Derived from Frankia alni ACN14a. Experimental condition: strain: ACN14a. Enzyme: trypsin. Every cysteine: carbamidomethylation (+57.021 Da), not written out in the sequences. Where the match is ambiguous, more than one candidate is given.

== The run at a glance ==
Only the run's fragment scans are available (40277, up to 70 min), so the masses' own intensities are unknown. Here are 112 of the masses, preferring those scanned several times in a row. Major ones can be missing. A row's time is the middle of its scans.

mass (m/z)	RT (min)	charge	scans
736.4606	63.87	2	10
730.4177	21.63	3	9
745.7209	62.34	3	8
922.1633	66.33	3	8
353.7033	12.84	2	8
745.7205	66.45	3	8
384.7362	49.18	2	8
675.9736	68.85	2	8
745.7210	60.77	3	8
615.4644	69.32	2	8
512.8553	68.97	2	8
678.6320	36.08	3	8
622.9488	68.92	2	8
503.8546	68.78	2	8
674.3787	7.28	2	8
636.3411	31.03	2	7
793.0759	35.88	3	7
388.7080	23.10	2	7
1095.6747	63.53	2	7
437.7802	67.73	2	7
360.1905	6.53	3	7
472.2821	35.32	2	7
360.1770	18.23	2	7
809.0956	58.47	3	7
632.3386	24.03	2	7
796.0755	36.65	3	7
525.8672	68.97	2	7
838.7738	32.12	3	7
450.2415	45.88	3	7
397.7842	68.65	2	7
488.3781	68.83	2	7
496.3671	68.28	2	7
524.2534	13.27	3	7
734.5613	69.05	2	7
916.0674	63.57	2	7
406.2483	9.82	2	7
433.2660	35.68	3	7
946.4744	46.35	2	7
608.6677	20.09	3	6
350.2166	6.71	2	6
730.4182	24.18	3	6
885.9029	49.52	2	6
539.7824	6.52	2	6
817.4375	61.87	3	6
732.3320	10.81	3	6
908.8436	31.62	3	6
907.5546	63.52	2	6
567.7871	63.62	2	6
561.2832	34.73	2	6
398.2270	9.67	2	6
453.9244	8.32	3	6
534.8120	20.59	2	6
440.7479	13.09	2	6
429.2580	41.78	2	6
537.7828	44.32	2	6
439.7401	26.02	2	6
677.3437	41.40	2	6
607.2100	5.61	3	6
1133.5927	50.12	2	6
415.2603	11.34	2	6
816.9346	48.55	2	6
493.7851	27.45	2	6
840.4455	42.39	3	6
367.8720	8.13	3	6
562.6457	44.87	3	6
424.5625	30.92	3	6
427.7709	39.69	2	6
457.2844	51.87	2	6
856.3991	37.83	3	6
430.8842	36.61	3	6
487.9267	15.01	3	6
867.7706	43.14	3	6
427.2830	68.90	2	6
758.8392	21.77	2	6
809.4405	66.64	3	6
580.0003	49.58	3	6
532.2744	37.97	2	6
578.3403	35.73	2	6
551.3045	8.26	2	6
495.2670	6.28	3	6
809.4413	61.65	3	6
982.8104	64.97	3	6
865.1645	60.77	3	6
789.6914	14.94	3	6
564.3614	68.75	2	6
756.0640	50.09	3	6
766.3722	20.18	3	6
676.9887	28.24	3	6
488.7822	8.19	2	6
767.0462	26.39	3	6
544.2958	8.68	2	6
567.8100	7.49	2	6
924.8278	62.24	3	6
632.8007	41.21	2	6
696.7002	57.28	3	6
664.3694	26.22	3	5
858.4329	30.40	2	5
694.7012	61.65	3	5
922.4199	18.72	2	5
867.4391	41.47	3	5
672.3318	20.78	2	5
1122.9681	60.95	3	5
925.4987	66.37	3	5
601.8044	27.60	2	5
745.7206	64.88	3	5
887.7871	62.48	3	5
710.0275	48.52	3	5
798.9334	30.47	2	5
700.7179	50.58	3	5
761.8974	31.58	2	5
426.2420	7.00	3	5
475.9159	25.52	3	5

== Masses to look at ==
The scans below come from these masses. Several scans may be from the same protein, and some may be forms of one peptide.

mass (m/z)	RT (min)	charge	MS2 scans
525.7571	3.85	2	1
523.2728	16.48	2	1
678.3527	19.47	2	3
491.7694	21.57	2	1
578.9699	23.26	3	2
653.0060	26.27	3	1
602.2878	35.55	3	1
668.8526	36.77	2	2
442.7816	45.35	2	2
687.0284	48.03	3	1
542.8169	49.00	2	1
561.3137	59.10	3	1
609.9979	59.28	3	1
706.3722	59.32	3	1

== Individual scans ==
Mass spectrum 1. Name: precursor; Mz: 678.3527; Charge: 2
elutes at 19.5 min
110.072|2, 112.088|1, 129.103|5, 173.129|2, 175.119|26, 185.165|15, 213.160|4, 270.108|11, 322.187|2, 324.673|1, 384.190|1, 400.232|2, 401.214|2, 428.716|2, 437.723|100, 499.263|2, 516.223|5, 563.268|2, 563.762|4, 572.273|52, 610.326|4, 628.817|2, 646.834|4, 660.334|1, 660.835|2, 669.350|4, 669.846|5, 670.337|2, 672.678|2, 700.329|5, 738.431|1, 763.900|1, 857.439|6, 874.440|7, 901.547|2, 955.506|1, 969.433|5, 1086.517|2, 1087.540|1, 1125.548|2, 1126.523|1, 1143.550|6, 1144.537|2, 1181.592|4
Plausible peptides:
1. LRGGDAANLSPER, probability 70%
2. VIPGDPETTRDR, probability 5%
3. something else, probability 25%
Different peptides fit this precursor.
Source protein: Acyl-CoA dehydrogenase (FRAAL3145, Q0RL16), if the peptide is right
Annotated peaks (first sequence): 175.119 is y_1 +R, 401.214 is y_3 +PE, 1086.517 is y_11, 499.263 is b_5, 1181.592 is b_12, 384.190 is y_3-NH3, 669.350 is prec-H2O++, 669.846 is prec-NH3++, 112.088 is immonium R-NH3

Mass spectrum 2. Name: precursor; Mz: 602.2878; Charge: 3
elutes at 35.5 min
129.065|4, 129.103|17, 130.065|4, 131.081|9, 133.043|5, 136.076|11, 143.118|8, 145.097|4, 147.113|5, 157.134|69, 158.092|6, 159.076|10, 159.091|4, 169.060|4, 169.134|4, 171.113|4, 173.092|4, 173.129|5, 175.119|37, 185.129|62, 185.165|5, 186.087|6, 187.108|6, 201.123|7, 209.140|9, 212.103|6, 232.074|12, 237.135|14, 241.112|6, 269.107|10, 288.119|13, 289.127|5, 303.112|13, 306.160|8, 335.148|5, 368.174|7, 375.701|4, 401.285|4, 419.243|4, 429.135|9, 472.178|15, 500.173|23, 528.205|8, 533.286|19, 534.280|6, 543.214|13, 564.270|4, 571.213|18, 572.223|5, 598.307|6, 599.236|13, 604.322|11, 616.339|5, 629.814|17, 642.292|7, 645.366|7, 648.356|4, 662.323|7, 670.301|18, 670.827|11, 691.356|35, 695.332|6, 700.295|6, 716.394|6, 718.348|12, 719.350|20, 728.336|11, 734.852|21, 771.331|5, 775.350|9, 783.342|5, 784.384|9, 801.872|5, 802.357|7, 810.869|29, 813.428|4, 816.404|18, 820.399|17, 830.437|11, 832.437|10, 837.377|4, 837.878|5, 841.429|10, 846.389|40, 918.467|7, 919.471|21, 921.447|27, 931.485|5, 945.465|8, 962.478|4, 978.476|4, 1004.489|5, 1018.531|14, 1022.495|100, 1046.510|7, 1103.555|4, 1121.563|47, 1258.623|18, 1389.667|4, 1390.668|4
Plausible peptides:
1. IAACMHVTTESANLMR, probability 99%
Source protein: Adenosylhomocysteinase (ahcY, Q0RR77)
Annotated peaks: 175.119 is y_1 +R, 306.160 is y_2 +M, 419.243 is y_3 +L, 533.286 is y_4 +N, 604.322 is y_5 +A, 691.356 is y_6 +S, 820.399 is y_7 +E, 921.447 is y_8 +T, 1022.495 is y_9 +T, 1121.563 is y_10 +V, 1258.623 is y_11 +H, 629.814 is y_11++, 1389.667 is y_12 +M, 695.332 is y_12++, 775.350 is y_13++ +C, 810.869 is y_14++ +A, 846.389 is y_15++ +A, 185.129 is b_2 +IA, 158.092 is y_1-NH3, 1004.489 is y_9-H2O, 1103.555 is y_10-H2O, 802.357 is y_14-NH3++, 837.377 is y_15-H2O++, 837.878 is y_15-NH3++, 157.134 is a_2, 131.081 is SA-CO internal, 159.076 is SA internal, 173.129 is VT-CO internal, 186.087 is AN internal, 201.123 is VT internal, 209.140 is HV-CO internal, 232.074 is AC internal, 237.135 is HV internal, 241.112 is MH-CO internal, 269.107 is MH internal, 288.119 is ESA internal, 303.112 is AAC internal, 368.174 is MHV internal, 429.135 is CMH internal, 500.173 is ACMH internal, 528.205 is CMHV internal, 133.043 is immonium C(cam), 1390.668 is y_12 13C

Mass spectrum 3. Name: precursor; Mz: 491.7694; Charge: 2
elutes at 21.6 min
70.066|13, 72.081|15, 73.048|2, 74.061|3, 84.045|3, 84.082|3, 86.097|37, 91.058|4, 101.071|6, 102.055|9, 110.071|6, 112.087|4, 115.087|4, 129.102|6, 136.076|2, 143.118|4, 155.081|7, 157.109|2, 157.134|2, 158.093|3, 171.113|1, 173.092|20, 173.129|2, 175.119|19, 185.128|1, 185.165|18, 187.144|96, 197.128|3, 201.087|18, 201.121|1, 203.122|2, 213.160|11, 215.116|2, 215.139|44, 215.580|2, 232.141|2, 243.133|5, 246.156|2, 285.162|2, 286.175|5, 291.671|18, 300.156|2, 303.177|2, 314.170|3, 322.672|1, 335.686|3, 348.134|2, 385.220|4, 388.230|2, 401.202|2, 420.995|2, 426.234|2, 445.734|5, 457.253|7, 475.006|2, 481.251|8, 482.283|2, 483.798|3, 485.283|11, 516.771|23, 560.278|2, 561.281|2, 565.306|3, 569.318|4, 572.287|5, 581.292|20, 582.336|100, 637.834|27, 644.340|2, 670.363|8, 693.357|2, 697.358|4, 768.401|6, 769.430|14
Plausible peptides:
1. TLADPPAAAR, probability 99%
Source protein: Glycosyl transferase (FRAAL1870, Q0RPL1)
Annotated peaks: 175.119 is y_1 +R, 246.156 is y_2 +A, 388.230 is y_4 +AA, 485.283 is y_5 +P, 582.336 is y_6 +P, 291.671 is y_6++, 697.358 is y_7 +D, 768.401 is y_8 +A, 215.139 is b_2 +TL, 286.175 is b_3 +A, 401.202 is b_4 +D, 157.109 is y_1-H2O, 158.093 is y_1-NH3, 565.306 is y_6-NH3, 197.128 is b_2-H2O, 74.061 is a_1, 187.144 is a_2, 157.134 is LA-CO internal, 185.128 is LA internal, 300.156 is LAD internal, 70.066 is immonium P, 86.097 is immonium L/I, 112.087 is immonium R-NH3

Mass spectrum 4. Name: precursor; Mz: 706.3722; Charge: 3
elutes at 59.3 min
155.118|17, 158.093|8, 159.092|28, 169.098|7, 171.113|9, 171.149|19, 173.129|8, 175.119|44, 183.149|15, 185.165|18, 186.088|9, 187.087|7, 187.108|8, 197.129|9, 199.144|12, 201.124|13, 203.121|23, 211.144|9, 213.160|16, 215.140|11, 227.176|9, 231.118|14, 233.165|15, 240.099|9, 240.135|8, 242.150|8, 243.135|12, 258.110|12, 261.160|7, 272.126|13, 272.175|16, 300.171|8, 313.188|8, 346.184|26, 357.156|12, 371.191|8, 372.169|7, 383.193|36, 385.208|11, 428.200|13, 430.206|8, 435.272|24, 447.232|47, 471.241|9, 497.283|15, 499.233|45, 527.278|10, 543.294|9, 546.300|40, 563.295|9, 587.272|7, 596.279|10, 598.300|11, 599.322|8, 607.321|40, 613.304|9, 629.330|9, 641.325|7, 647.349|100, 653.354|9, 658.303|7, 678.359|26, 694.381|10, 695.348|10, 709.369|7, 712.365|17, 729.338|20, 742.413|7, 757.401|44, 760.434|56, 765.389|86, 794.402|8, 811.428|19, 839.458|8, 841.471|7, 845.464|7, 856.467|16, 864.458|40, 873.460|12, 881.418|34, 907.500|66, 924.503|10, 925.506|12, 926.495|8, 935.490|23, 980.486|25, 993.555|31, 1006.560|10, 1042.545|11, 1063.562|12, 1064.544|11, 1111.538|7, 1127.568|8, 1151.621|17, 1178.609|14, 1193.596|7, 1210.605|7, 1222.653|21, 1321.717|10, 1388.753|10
Plausible peptides:
1. VMPMGAAAPLGDVFITVTGNR, probability 90%
Source protein: Adenosylhomocysteinase (ahcY, Q0RR77)
Annotated peaks: 175.119 is y_1 +R, 346.184 is y_3 +GN, 447.232 is y_4 +T, 546.300 is y_5 +V, 647.349 is y_6 +T, 760.434 is y_7 +I, 907.500 is y_8 +F, 1006.560 is y_9 +V, 1178.609 is y_11 +GD, 1388.753 is y_13 +PL, 231.118 is b_2 +VM, 587.272 is b_6, 658.303 is b_7 +A, 729.338 is b_8 +A, 1111.538 is b_12, 1210.605 is b_13 +V, 158.093 is y_1-NH3, 430.206 is y_4-NH3, 629.330 is y_6-H2O, 742.413 is y_7-H2O, 757.401 is y_15-NH3++, 935.490 is y_19-NH3++, 203.121 is a_2, 300.171 is a_3, 240.135 is AAP internal, 272.126 is GDV internal, 383.193 is PLGD internal, 385.208 is LGDV internal, 428.200 is PMGAA internal, 499.233 is PMGAAA internal
Another precursor seems to contribute: VVNAAGEAVLEQAVSAGDIFR (3+), giving 199.144 is b_2, 313.188 is b_3, 435.272 is y_3, 607.321 is y_5, 641.325 is b_7, 678.359 is y_6, 712.365 is b_8, 765.389 is y_7, 811.428 is b_9, 864.458 is y_8, 1063.562 is y_10

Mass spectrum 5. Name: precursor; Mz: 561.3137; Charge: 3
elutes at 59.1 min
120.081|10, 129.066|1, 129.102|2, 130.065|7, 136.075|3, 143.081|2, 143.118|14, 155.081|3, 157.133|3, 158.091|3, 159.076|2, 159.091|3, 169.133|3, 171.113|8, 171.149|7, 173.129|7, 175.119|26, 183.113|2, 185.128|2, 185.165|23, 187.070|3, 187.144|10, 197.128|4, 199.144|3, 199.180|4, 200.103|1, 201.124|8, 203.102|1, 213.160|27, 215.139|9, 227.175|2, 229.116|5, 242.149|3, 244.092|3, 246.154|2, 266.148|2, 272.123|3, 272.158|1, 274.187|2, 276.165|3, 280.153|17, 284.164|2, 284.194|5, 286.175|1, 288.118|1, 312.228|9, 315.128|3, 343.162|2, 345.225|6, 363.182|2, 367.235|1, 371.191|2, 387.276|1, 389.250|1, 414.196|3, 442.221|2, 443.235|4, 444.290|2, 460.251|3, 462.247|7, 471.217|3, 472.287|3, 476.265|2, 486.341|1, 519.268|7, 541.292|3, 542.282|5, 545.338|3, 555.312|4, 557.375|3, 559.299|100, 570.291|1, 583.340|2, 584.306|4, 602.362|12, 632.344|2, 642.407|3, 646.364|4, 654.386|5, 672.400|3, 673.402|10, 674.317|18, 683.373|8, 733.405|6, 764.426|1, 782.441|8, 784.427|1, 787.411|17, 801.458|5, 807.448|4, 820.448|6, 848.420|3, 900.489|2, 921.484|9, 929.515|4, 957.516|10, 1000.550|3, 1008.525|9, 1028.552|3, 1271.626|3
Plausible peptides:
1. VLVVGDAAGLLDPWTR, probability 99%
Source protein: Hydrogenase (FRAAL6718, Q0RB47)
Annotated peaks: 175.119 is y_1 +R, 276.165 is y_2 +T, 462.247 is y_3 +W, 559.299 is y_4 +P, 280.153 is y_4++, 787.411 is y_6 +LD, 900.489 is y_7 +L, 957.516 is y_8 +G, 1028.552 is y_9 +A, 213.160 is b_2 +VL, 312.228 is b_3 +V, 583.340 is b_6 +VGD, 654.386 is b_7 +A, 782.441 is b_9 +AG, 158.091 is y_1-NH3, 541.292 is y_4-H2O, 764.426 is b_9-H2O, 185.165 is a_2, 555.312 is prec-H2O+++, 129.066 is AG internal, 143.081 is AA internal, 143.118 is GL-CO internal, 159.076 is DA-CO internal, 171.113 is GL internal, 171.149 is VV-CO internal, 187.070 is DA internal, 199.144 is VV internal, 199.180 is LL-CO internal, 200.103 is AAG internal, 227.175 is LL internal, 242.149 is AGL internal, 244.092 is GDA internal, 272.123 is VGD internal, 315.128 is GDAA internal, 343.162 is VGDA internal, 371.191 is VVGD internal, 159.091 is immonium W

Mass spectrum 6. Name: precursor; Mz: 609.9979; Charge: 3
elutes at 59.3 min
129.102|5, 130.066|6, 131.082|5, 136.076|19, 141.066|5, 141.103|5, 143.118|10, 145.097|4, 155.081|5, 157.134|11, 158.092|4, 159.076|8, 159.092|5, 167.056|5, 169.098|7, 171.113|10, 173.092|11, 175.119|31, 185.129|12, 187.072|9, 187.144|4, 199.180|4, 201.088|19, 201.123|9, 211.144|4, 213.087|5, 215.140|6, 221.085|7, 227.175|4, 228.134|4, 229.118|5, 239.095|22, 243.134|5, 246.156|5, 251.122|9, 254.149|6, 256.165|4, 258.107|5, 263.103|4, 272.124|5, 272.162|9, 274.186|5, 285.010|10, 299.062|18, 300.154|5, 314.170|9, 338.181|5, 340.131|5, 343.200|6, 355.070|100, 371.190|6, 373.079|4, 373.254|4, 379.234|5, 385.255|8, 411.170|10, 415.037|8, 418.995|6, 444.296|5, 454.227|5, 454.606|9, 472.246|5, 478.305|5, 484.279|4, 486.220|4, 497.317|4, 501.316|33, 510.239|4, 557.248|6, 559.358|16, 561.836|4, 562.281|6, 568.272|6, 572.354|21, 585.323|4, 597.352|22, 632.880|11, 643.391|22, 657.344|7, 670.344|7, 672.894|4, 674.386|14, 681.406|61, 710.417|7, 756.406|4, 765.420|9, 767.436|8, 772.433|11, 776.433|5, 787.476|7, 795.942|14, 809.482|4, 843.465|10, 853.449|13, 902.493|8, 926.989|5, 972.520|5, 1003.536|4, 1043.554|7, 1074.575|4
Plausible peptides:
1. ADLDAALLAEAEAAGAVVR at M+2, probability 99%
Source protein: Hydrogenase (FRAAL6718, Q0RB47)
Annotated peaks: 175.119 is y_1 +R, 274.186 is y_2 +V, 373.254 is y_3 +V, 444.296 is y_4 +A, 501.316 is y_5 +G, 572.354 is y_6 +A, 643.391 is y_7 +A, 772.433 is y_8 +E, 843.465 is y_9 +A, 972.520 is y_10 +E, 1043.554 is y_11 +A, 187.072 is b_2 +AD, 300.154 is b_3 +L, 486.220 is b_5 +DA, 557.248 is b_6 +A, 670.344 is b_7 +L, 158.092 is y_1-NH3, 765.420 is b_8-H2O, 159.076 is a_2, 272.162 is a_3, 228.134 is GAV internal, 256.165 is AAL internal, 258.107 is DAA internal, 272.124 is AEA internal, 314.170 is LAE internal

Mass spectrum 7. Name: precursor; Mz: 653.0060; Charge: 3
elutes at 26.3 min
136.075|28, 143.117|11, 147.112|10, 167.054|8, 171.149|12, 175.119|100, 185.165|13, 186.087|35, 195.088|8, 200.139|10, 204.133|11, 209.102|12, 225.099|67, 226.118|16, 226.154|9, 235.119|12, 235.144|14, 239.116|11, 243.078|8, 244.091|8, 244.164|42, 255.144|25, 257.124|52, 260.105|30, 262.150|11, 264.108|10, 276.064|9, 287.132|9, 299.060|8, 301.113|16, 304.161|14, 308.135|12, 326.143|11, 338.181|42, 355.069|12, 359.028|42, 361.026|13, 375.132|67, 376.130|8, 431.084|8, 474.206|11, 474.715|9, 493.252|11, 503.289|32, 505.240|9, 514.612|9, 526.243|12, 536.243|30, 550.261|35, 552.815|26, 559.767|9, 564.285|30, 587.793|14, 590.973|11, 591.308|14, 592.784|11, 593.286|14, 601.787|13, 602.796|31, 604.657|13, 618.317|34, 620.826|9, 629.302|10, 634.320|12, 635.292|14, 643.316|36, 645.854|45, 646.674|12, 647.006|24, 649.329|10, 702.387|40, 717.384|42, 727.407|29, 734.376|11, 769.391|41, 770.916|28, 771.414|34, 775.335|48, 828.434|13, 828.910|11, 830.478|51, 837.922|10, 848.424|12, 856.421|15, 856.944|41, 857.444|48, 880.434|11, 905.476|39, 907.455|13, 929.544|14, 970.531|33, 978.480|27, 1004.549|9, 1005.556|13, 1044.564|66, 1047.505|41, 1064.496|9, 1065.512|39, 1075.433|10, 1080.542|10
Plausible peptides: no peptide assigned

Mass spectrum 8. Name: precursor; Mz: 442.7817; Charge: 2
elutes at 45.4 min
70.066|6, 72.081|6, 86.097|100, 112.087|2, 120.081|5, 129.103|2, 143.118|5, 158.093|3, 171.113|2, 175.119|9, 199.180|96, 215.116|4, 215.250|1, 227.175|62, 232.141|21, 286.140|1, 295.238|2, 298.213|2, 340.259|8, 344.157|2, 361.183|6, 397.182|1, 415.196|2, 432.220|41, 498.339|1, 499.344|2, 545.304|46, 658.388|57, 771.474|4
Plausible peptides:
1. LLLLAEGR, probability 99%
Source protein: Adenosylhomocysteinase (ahcY, Q0RR77)
Annotated peaks: 175.119 is y_1 +R, 232.141 is y_2 +G, 361.183 is y_3 +E, 432.220 is y_4 +A, 545.304 is y_5 +L, 658.388 is y_6 +L, 771.474 is y_7 +L, 227.175 is b_2 +LL, 340.259 is b_3 +L, 158.093 is y_1-NH3, 215.116 is y_2-NH3, 344.157 is y_3-NH3, 415.196 is y_4-NH3, 199.180 is a_2, 298.213 is LLA internal, 86.097 is immonium L/I, 112.087 is immonium R-NH3

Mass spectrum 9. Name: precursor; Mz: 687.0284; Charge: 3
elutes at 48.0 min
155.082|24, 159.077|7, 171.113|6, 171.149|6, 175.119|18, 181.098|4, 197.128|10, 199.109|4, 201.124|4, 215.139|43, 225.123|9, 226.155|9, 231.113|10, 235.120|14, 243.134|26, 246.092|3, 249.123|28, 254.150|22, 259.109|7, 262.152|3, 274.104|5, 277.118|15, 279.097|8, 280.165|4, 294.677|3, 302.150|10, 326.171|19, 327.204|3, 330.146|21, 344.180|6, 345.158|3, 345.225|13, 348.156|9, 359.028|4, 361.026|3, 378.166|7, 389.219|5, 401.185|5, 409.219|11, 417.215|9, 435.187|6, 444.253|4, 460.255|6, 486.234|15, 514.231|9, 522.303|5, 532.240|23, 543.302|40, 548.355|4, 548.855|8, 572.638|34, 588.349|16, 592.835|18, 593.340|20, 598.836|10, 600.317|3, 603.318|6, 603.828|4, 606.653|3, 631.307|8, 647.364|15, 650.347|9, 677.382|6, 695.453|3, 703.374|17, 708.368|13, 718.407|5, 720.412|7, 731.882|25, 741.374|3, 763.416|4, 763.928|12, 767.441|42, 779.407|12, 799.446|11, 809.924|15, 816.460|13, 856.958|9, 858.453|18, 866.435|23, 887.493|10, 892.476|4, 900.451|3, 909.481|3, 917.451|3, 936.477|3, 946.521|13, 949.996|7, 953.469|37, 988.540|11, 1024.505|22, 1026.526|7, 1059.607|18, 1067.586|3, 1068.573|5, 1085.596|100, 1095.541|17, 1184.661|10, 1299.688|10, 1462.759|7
Plausible peptides:
1. ELTPGVYDVPTAIDKDVAR, probability 99%
Source protein: Adenosylhomocysteinase (ahcY, Q0RR77)
Annotated peaks: 175.119 is y_1 +R, 345.225 is y_3 +VA, 460.255 is y_4 +D, 588.349 is y_5 +K, 294.677 is y_5++, 703.374 is y_6 +D, 816.460 is y_7 +I, 887.493 is y_8 +A, 444.253 is y_8++, 988.540 is y_9 +T, 1085.596 is y_10 +P, 543.302 is y_10++, 1184.661 is y_11 +V, 592.835 is y_11++, 1299.688 is y_12 +D, 650.347 is y_12++, 1462.759 is y_13 +Y, 731.882 is y_13++, 809.924 is y_15++ +GV, 858.453 is y_16++ +P, 572.638 is y_16+++, 243.134 is b_2 +EL, 344.180 is b_3 +T, 1067.586 is y_10-H2O, 1068.573 is y_10-NH3, 900.451 is y_17-NH3++, 225.123 is b_2-H2O, 326.171 is b_3-H2O, 215.139 is a_2, 254.150 is PGV internal, 378.166 is VYD internal, 417.215 is PGVY internal, 435.187 is GVYD internal, 532.240 is PGVYD internal, 631.307 is PGVYDV internal, 593.340 is y_11++ 13C

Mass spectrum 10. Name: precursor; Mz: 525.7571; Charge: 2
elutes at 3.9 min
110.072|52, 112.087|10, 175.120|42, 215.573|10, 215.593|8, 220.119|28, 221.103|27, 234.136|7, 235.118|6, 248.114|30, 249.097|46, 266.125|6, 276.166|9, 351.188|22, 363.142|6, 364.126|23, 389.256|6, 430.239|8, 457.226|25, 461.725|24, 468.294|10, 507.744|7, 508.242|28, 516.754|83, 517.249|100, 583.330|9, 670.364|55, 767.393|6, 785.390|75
Plausible peptides:
1. QHDSGHLTR, probability 99%
Source protein: Hydrogenase (FRAAL6718, Q0RB47)
Annotated peaks: 175.120 is y_1 +R, 276.166 is y_2 +T, 389.256 is y_3 +L, 583.330 is y_5 +GH, 670.364 is y_6 +S, 785.390 is y_7 +D, 461.725 is y_8++ +H, 266.125 is b_2 +QH, 248.114 is b_2-H2O, 249.097 is b_2-NH3, 363.142 is b_3-H2O, 364.126 is b_3-NH3, 516.754 is prec-H2O++, 517.249 is prec-NH3++, 110.072 is immonium H, 112.087 is immonium R-NH3

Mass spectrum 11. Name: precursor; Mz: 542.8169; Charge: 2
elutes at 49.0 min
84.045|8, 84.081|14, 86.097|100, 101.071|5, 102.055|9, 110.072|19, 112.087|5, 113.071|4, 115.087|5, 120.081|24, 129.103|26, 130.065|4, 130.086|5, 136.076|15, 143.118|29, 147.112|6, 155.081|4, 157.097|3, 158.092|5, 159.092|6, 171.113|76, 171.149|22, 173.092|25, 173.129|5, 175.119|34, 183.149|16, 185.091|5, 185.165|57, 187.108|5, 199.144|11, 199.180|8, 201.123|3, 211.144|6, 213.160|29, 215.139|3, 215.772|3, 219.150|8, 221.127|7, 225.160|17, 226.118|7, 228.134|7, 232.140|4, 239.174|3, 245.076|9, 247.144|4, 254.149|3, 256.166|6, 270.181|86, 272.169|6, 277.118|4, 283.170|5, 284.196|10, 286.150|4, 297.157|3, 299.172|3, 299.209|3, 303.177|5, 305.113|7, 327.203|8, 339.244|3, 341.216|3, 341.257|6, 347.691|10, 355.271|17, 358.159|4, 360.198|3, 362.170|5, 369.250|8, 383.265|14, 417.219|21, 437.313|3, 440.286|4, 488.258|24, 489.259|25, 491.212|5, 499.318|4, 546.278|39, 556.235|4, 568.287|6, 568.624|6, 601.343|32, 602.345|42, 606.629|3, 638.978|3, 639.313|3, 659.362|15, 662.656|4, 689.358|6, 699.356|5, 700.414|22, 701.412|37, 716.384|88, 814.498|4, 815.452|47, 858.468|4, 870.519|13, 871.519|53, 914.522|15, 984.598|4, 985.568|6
Plausible peptides:
1. VAVVGLGWAGR, probability 99%
Source protein: Oxidoreductase (FRAAL0915, Q0RS84)
Annotated peaks: 175.119 is y_1 +R, 232.140 is y_2 +G, 303.177 is y_3 +A, 489.259 is y_4 +W, 546.278 is y_5 +G, 659.362 is y_6 +L, 716.384 is y_7 +G, 815.452 is y_8 +V, 914.522 is y_9 +V, 171.113 is b_2 +VA, 270.181 is b_3 +V, 369.250 is b_4 +V, 158.092 is y_1-NH3, 286.150 is y_3-NH3, 699.356 is y_7-NH3, 143.118 is a_2, 341.257 is a_4, 129.103 is VG-CO internal, 157.097 is VG internal, 171.149 is VV-CO internal, 199.144 is VV internal, 228.134 is GLG internal, 256.166 is VVG internal, 327.203 is AVVG internal, 86.097 is immonium L/I, 112.087 is immonium R-NH3, 159.092 is immonium W
Another precursor seems to contribute: VLGLVLAGGAGR (2+), giving 213.160 is b_2, 360.198 is y_4, 383.265 is b_4, 417.219 is y_5, 488.258 is y_6, 601.343 is y_7, 700.414 is y_8, 870.519 is y_10

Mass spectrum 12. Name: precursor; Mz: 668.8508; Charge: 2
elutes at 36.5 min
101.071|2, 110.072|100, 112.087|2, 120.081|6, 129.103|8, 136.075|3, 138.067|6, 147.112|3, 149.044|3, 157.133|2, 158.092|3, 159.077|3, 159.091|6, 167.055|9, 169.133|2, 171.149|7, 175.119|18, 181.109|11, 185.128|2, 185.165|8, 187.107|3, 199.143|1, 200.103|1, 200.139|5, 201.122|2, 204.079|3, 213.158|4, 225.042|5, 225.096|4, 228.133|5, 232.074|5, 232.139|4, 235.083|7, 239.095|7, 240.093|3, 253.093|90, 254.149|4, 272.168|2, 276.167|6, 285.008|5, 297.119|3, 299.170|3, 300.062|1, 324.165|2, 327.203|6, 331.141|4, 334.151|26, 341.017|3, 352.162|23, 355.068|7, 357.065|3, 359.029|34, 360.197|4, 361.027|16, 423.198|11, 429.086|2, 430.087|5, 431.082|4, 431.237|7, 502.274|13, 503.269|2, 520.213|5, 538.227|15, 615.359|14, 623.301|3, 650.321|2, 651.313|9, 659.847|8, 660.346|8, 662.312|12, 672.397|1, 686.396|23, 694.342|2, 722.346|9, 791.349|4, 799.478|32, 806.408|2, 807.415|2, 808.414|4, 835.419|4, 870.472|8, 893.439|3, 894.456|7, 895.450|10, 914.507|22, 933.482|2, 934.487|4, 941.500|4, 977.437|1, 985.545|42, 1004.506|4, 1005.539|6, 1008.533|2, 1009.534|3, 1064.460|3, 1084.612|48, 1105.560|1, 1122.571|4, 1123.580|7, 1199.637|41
Plausible peptides:
1. HDVADLALAAQGR, probability 99%
Source protein: Adenosylhomocysteinase (ahcY, Q0RR77)
Annotated peaks: 175.119 is y_1 +R, 232.139 is y_2 +G, 360.197 is y_3 +Q, 431.237 is y_4 +A, 502.274 is y_5 +A, 615.359 is y_6 +L, 686.396 is y_7 +A, 799.478 is y_8 +L, 914.507 is y_9 +D, 985.545 is y_10 +A, 1084.612 is y_11 +V, 1199.637 is y_12 +D, 253.093 is b_2 +HD, 352.162 is b_3 +V, 423.198 is b_4 +A, 538.227 is b_5 +D, 651.313 is b_6 +L, 722.346 is b_7 +A, 1105.560 is b_11, 158.092 is y_1-NH3, 235.083 is b_2-H2O, 334.151 is b_3-H2O, 520.213 is b_5-H2O, 225.096 is a_2, 324.165 is a_3, 659.847 is prec-H2O++, 660.346 is prec-NH3++, 157.133 is LA-CO internal, 185.128 is LA internal, 200.103 is AQ internal, 327.203 is ALAA internal, 101.071 is immonium Q, 110.072 is immonium H, 112.087 is immonium R-NH3

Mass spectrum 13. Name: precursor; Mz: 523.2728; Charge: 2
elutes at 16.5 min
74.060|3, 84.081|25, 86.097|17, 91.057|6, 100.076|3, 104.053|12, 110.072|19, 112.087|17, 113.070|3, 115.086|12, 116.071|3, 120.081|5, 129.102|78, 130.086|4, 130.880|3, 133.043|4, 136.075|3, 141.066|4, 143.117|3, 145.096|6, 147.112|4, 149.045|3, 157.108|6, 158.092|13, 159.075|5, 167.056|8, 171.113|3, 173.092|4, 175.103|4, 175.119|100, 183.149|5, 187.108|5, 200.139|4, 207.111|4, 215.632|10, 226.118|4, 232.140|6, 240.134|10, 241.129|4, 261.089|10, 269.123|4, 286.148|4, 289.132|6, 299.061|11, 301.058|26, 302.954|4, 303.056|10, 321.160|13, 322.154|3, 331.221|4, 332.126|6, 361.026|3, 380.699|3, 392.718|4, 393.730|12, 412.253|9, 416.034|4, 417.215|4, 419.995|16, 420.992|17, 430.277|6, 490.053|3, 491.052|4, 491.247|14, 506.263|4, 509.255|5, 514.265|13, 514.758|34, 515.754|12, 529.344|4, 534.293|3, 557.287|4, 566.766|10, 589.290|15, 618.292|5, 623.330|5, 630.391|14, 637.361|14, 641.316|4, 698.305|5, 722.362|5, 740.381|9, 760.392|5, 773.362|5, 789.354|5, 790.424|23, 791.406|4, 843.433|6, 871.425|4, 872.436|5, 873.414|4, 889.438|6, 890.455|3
Plausible peptides:
1. REHFAVMR, probability 99%
Source protein: Adenosylhomocysteinase (ahcY, Q0RR77)
Annotated peaks: 175.119 is y_1 +R, 623.330 is y_5, 760.392 is y_6 +H, 380.699 is y_6++, 889.438 is y_7 +E, 286.148 is b_2 +RE, 641.316 is b_5 +HFA, 321.160 is b_5++, 740.381 is b_6 +V, 871.425 is b_7 +M, 157.108 is y_1-H2O, 158.092 is y_1-NH3, 289.132 is y_2-NH3, 269.123 is b_2-NH3, 722.362 is b_6-H2O, 843.433 is a_7, 514.265 is prec-H2O++, 514.758 is prec-NH3++, 104.053 is immonium M, 110.072 is immonium H, 112.087 is immonium R-NH3, 120.081 is immonium F

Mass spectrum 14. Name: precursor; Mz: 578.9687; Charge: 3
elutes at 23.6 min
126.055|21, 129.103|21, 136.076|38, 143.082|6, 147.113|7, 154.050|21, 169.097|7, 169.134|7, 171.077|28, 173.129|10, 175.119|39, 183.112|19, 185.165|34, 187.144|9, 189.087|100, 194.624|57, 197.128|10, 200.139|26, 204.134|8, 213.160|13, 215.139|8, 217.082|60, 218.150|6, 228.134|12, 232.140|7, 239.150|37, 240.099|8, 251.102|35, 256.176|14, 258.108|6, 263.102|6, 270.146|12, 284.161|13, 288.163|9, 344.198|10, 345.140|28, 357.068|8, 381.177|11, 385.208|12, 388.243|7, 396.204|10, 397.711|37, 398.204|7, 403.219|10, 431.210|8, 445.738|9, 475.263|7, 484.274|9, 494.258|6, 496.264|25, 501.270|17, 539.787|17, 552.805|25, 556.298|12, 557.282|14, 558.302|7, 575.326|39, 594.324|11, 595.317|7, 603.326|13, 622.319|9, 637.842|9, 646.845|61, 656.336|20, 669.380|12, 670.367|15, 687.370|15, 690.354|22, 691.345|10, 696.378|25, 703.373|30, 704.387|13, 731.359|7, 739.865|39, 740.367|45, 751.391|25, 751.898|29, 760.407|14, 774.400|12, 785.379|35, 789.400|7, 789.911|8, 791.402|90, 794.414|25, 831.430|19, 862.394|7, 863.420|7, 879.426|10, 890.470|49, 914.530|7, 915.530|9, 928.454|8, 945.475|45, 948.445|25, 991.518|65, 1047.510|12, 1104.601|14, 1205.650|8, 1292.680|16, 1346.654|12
Plausible peptides:
1. VRPSTDEYVLADGRR at M+1, probability 99%
Source protein: Adenosylhomocysteinase (ahcY, Q0RR77)
Annotated peaks: 175.119 is y_1 +R, 388.243 is y_3 +GR, 194.624 is y_3++, 344.198 is y_6++ +LAD, 475.263 is y_8++ +YV, 539.787 is y_9++ +E, 691.345 is y_12++ +STD, 739.865 is y_13++ +P, 256.176 is b_2 +VR, 656.336 is b_6, 785.379 is b_7 +E, 948.445 is b_8 +Y, 1047.510 is b_9 +V, 1346.654 is b_12 +LAD, 556.298 is y_5-H2O, 557.282 is y_5-NH3, 669.380 is y_6-H2O, 670.367 is y_6-NH3, 731.359 is y_13-NH3++, 239.150 is b_2-NH3, 136.076 is immonium Y, 740.367 is y_13++ 13C

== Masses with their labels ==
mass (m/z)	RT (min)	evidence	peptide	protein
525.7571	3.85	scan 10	QHDSGHLTR	Hydrogenase (Q0RB47)
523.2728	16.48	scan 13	REHFAVMR	ahcY
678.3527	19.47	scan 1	LRGGDAANLSPER (uncertain)	Acyl-CoA dehydrogenase (Q0RL16), if the peptide is right
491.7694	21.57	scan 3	TLADPPAAAR	Glycosyl transferase (Q0RPL1)
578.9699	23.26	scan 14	VRPSTDEYVLADGRR at M+1	ahcY
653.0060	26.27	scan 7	not assigned	-
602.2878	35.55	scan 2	IAACMHVTTESANLMR	ahcY
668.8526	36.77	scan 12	HDVADLALAAQGR	ahcY
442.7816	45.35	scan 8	LLLLAEGR	ahcY
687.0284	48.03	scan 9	ELTPGVYDVPTAIDKDVAR	ahcY
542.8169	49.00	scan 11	VAVVGLGWAGR	Oxidoreductase (Q0RS84)
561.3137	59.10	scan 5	VLVVGDAAGLLDPWTR	Hydrogenase (Q0RB47)
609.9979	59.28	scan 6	ADLDAALLAEAEAAGAVVR at M+2	Hydrogenase (Q0RB47)
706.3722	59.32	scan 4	VMPMGAAAPLGDVFITVTGNR	ahcY

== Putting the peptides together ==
- Scans 2, 4, 8, 9, 12, 13 and 14: 7 peptides of Adenosylhomocysteinase (ahcY, Q0RR77). These scans cover residues 25-37, 68-83, 275-295, 300-307, 338-360 and 395-413 of its 441 residues.
- Scans 5, 6 and 10: 3 peptides of Hydrogenase (FRAAL6718, Q0RB47). These scans cover residues 111-129, 281-289 and 302-317 of its 425 residues.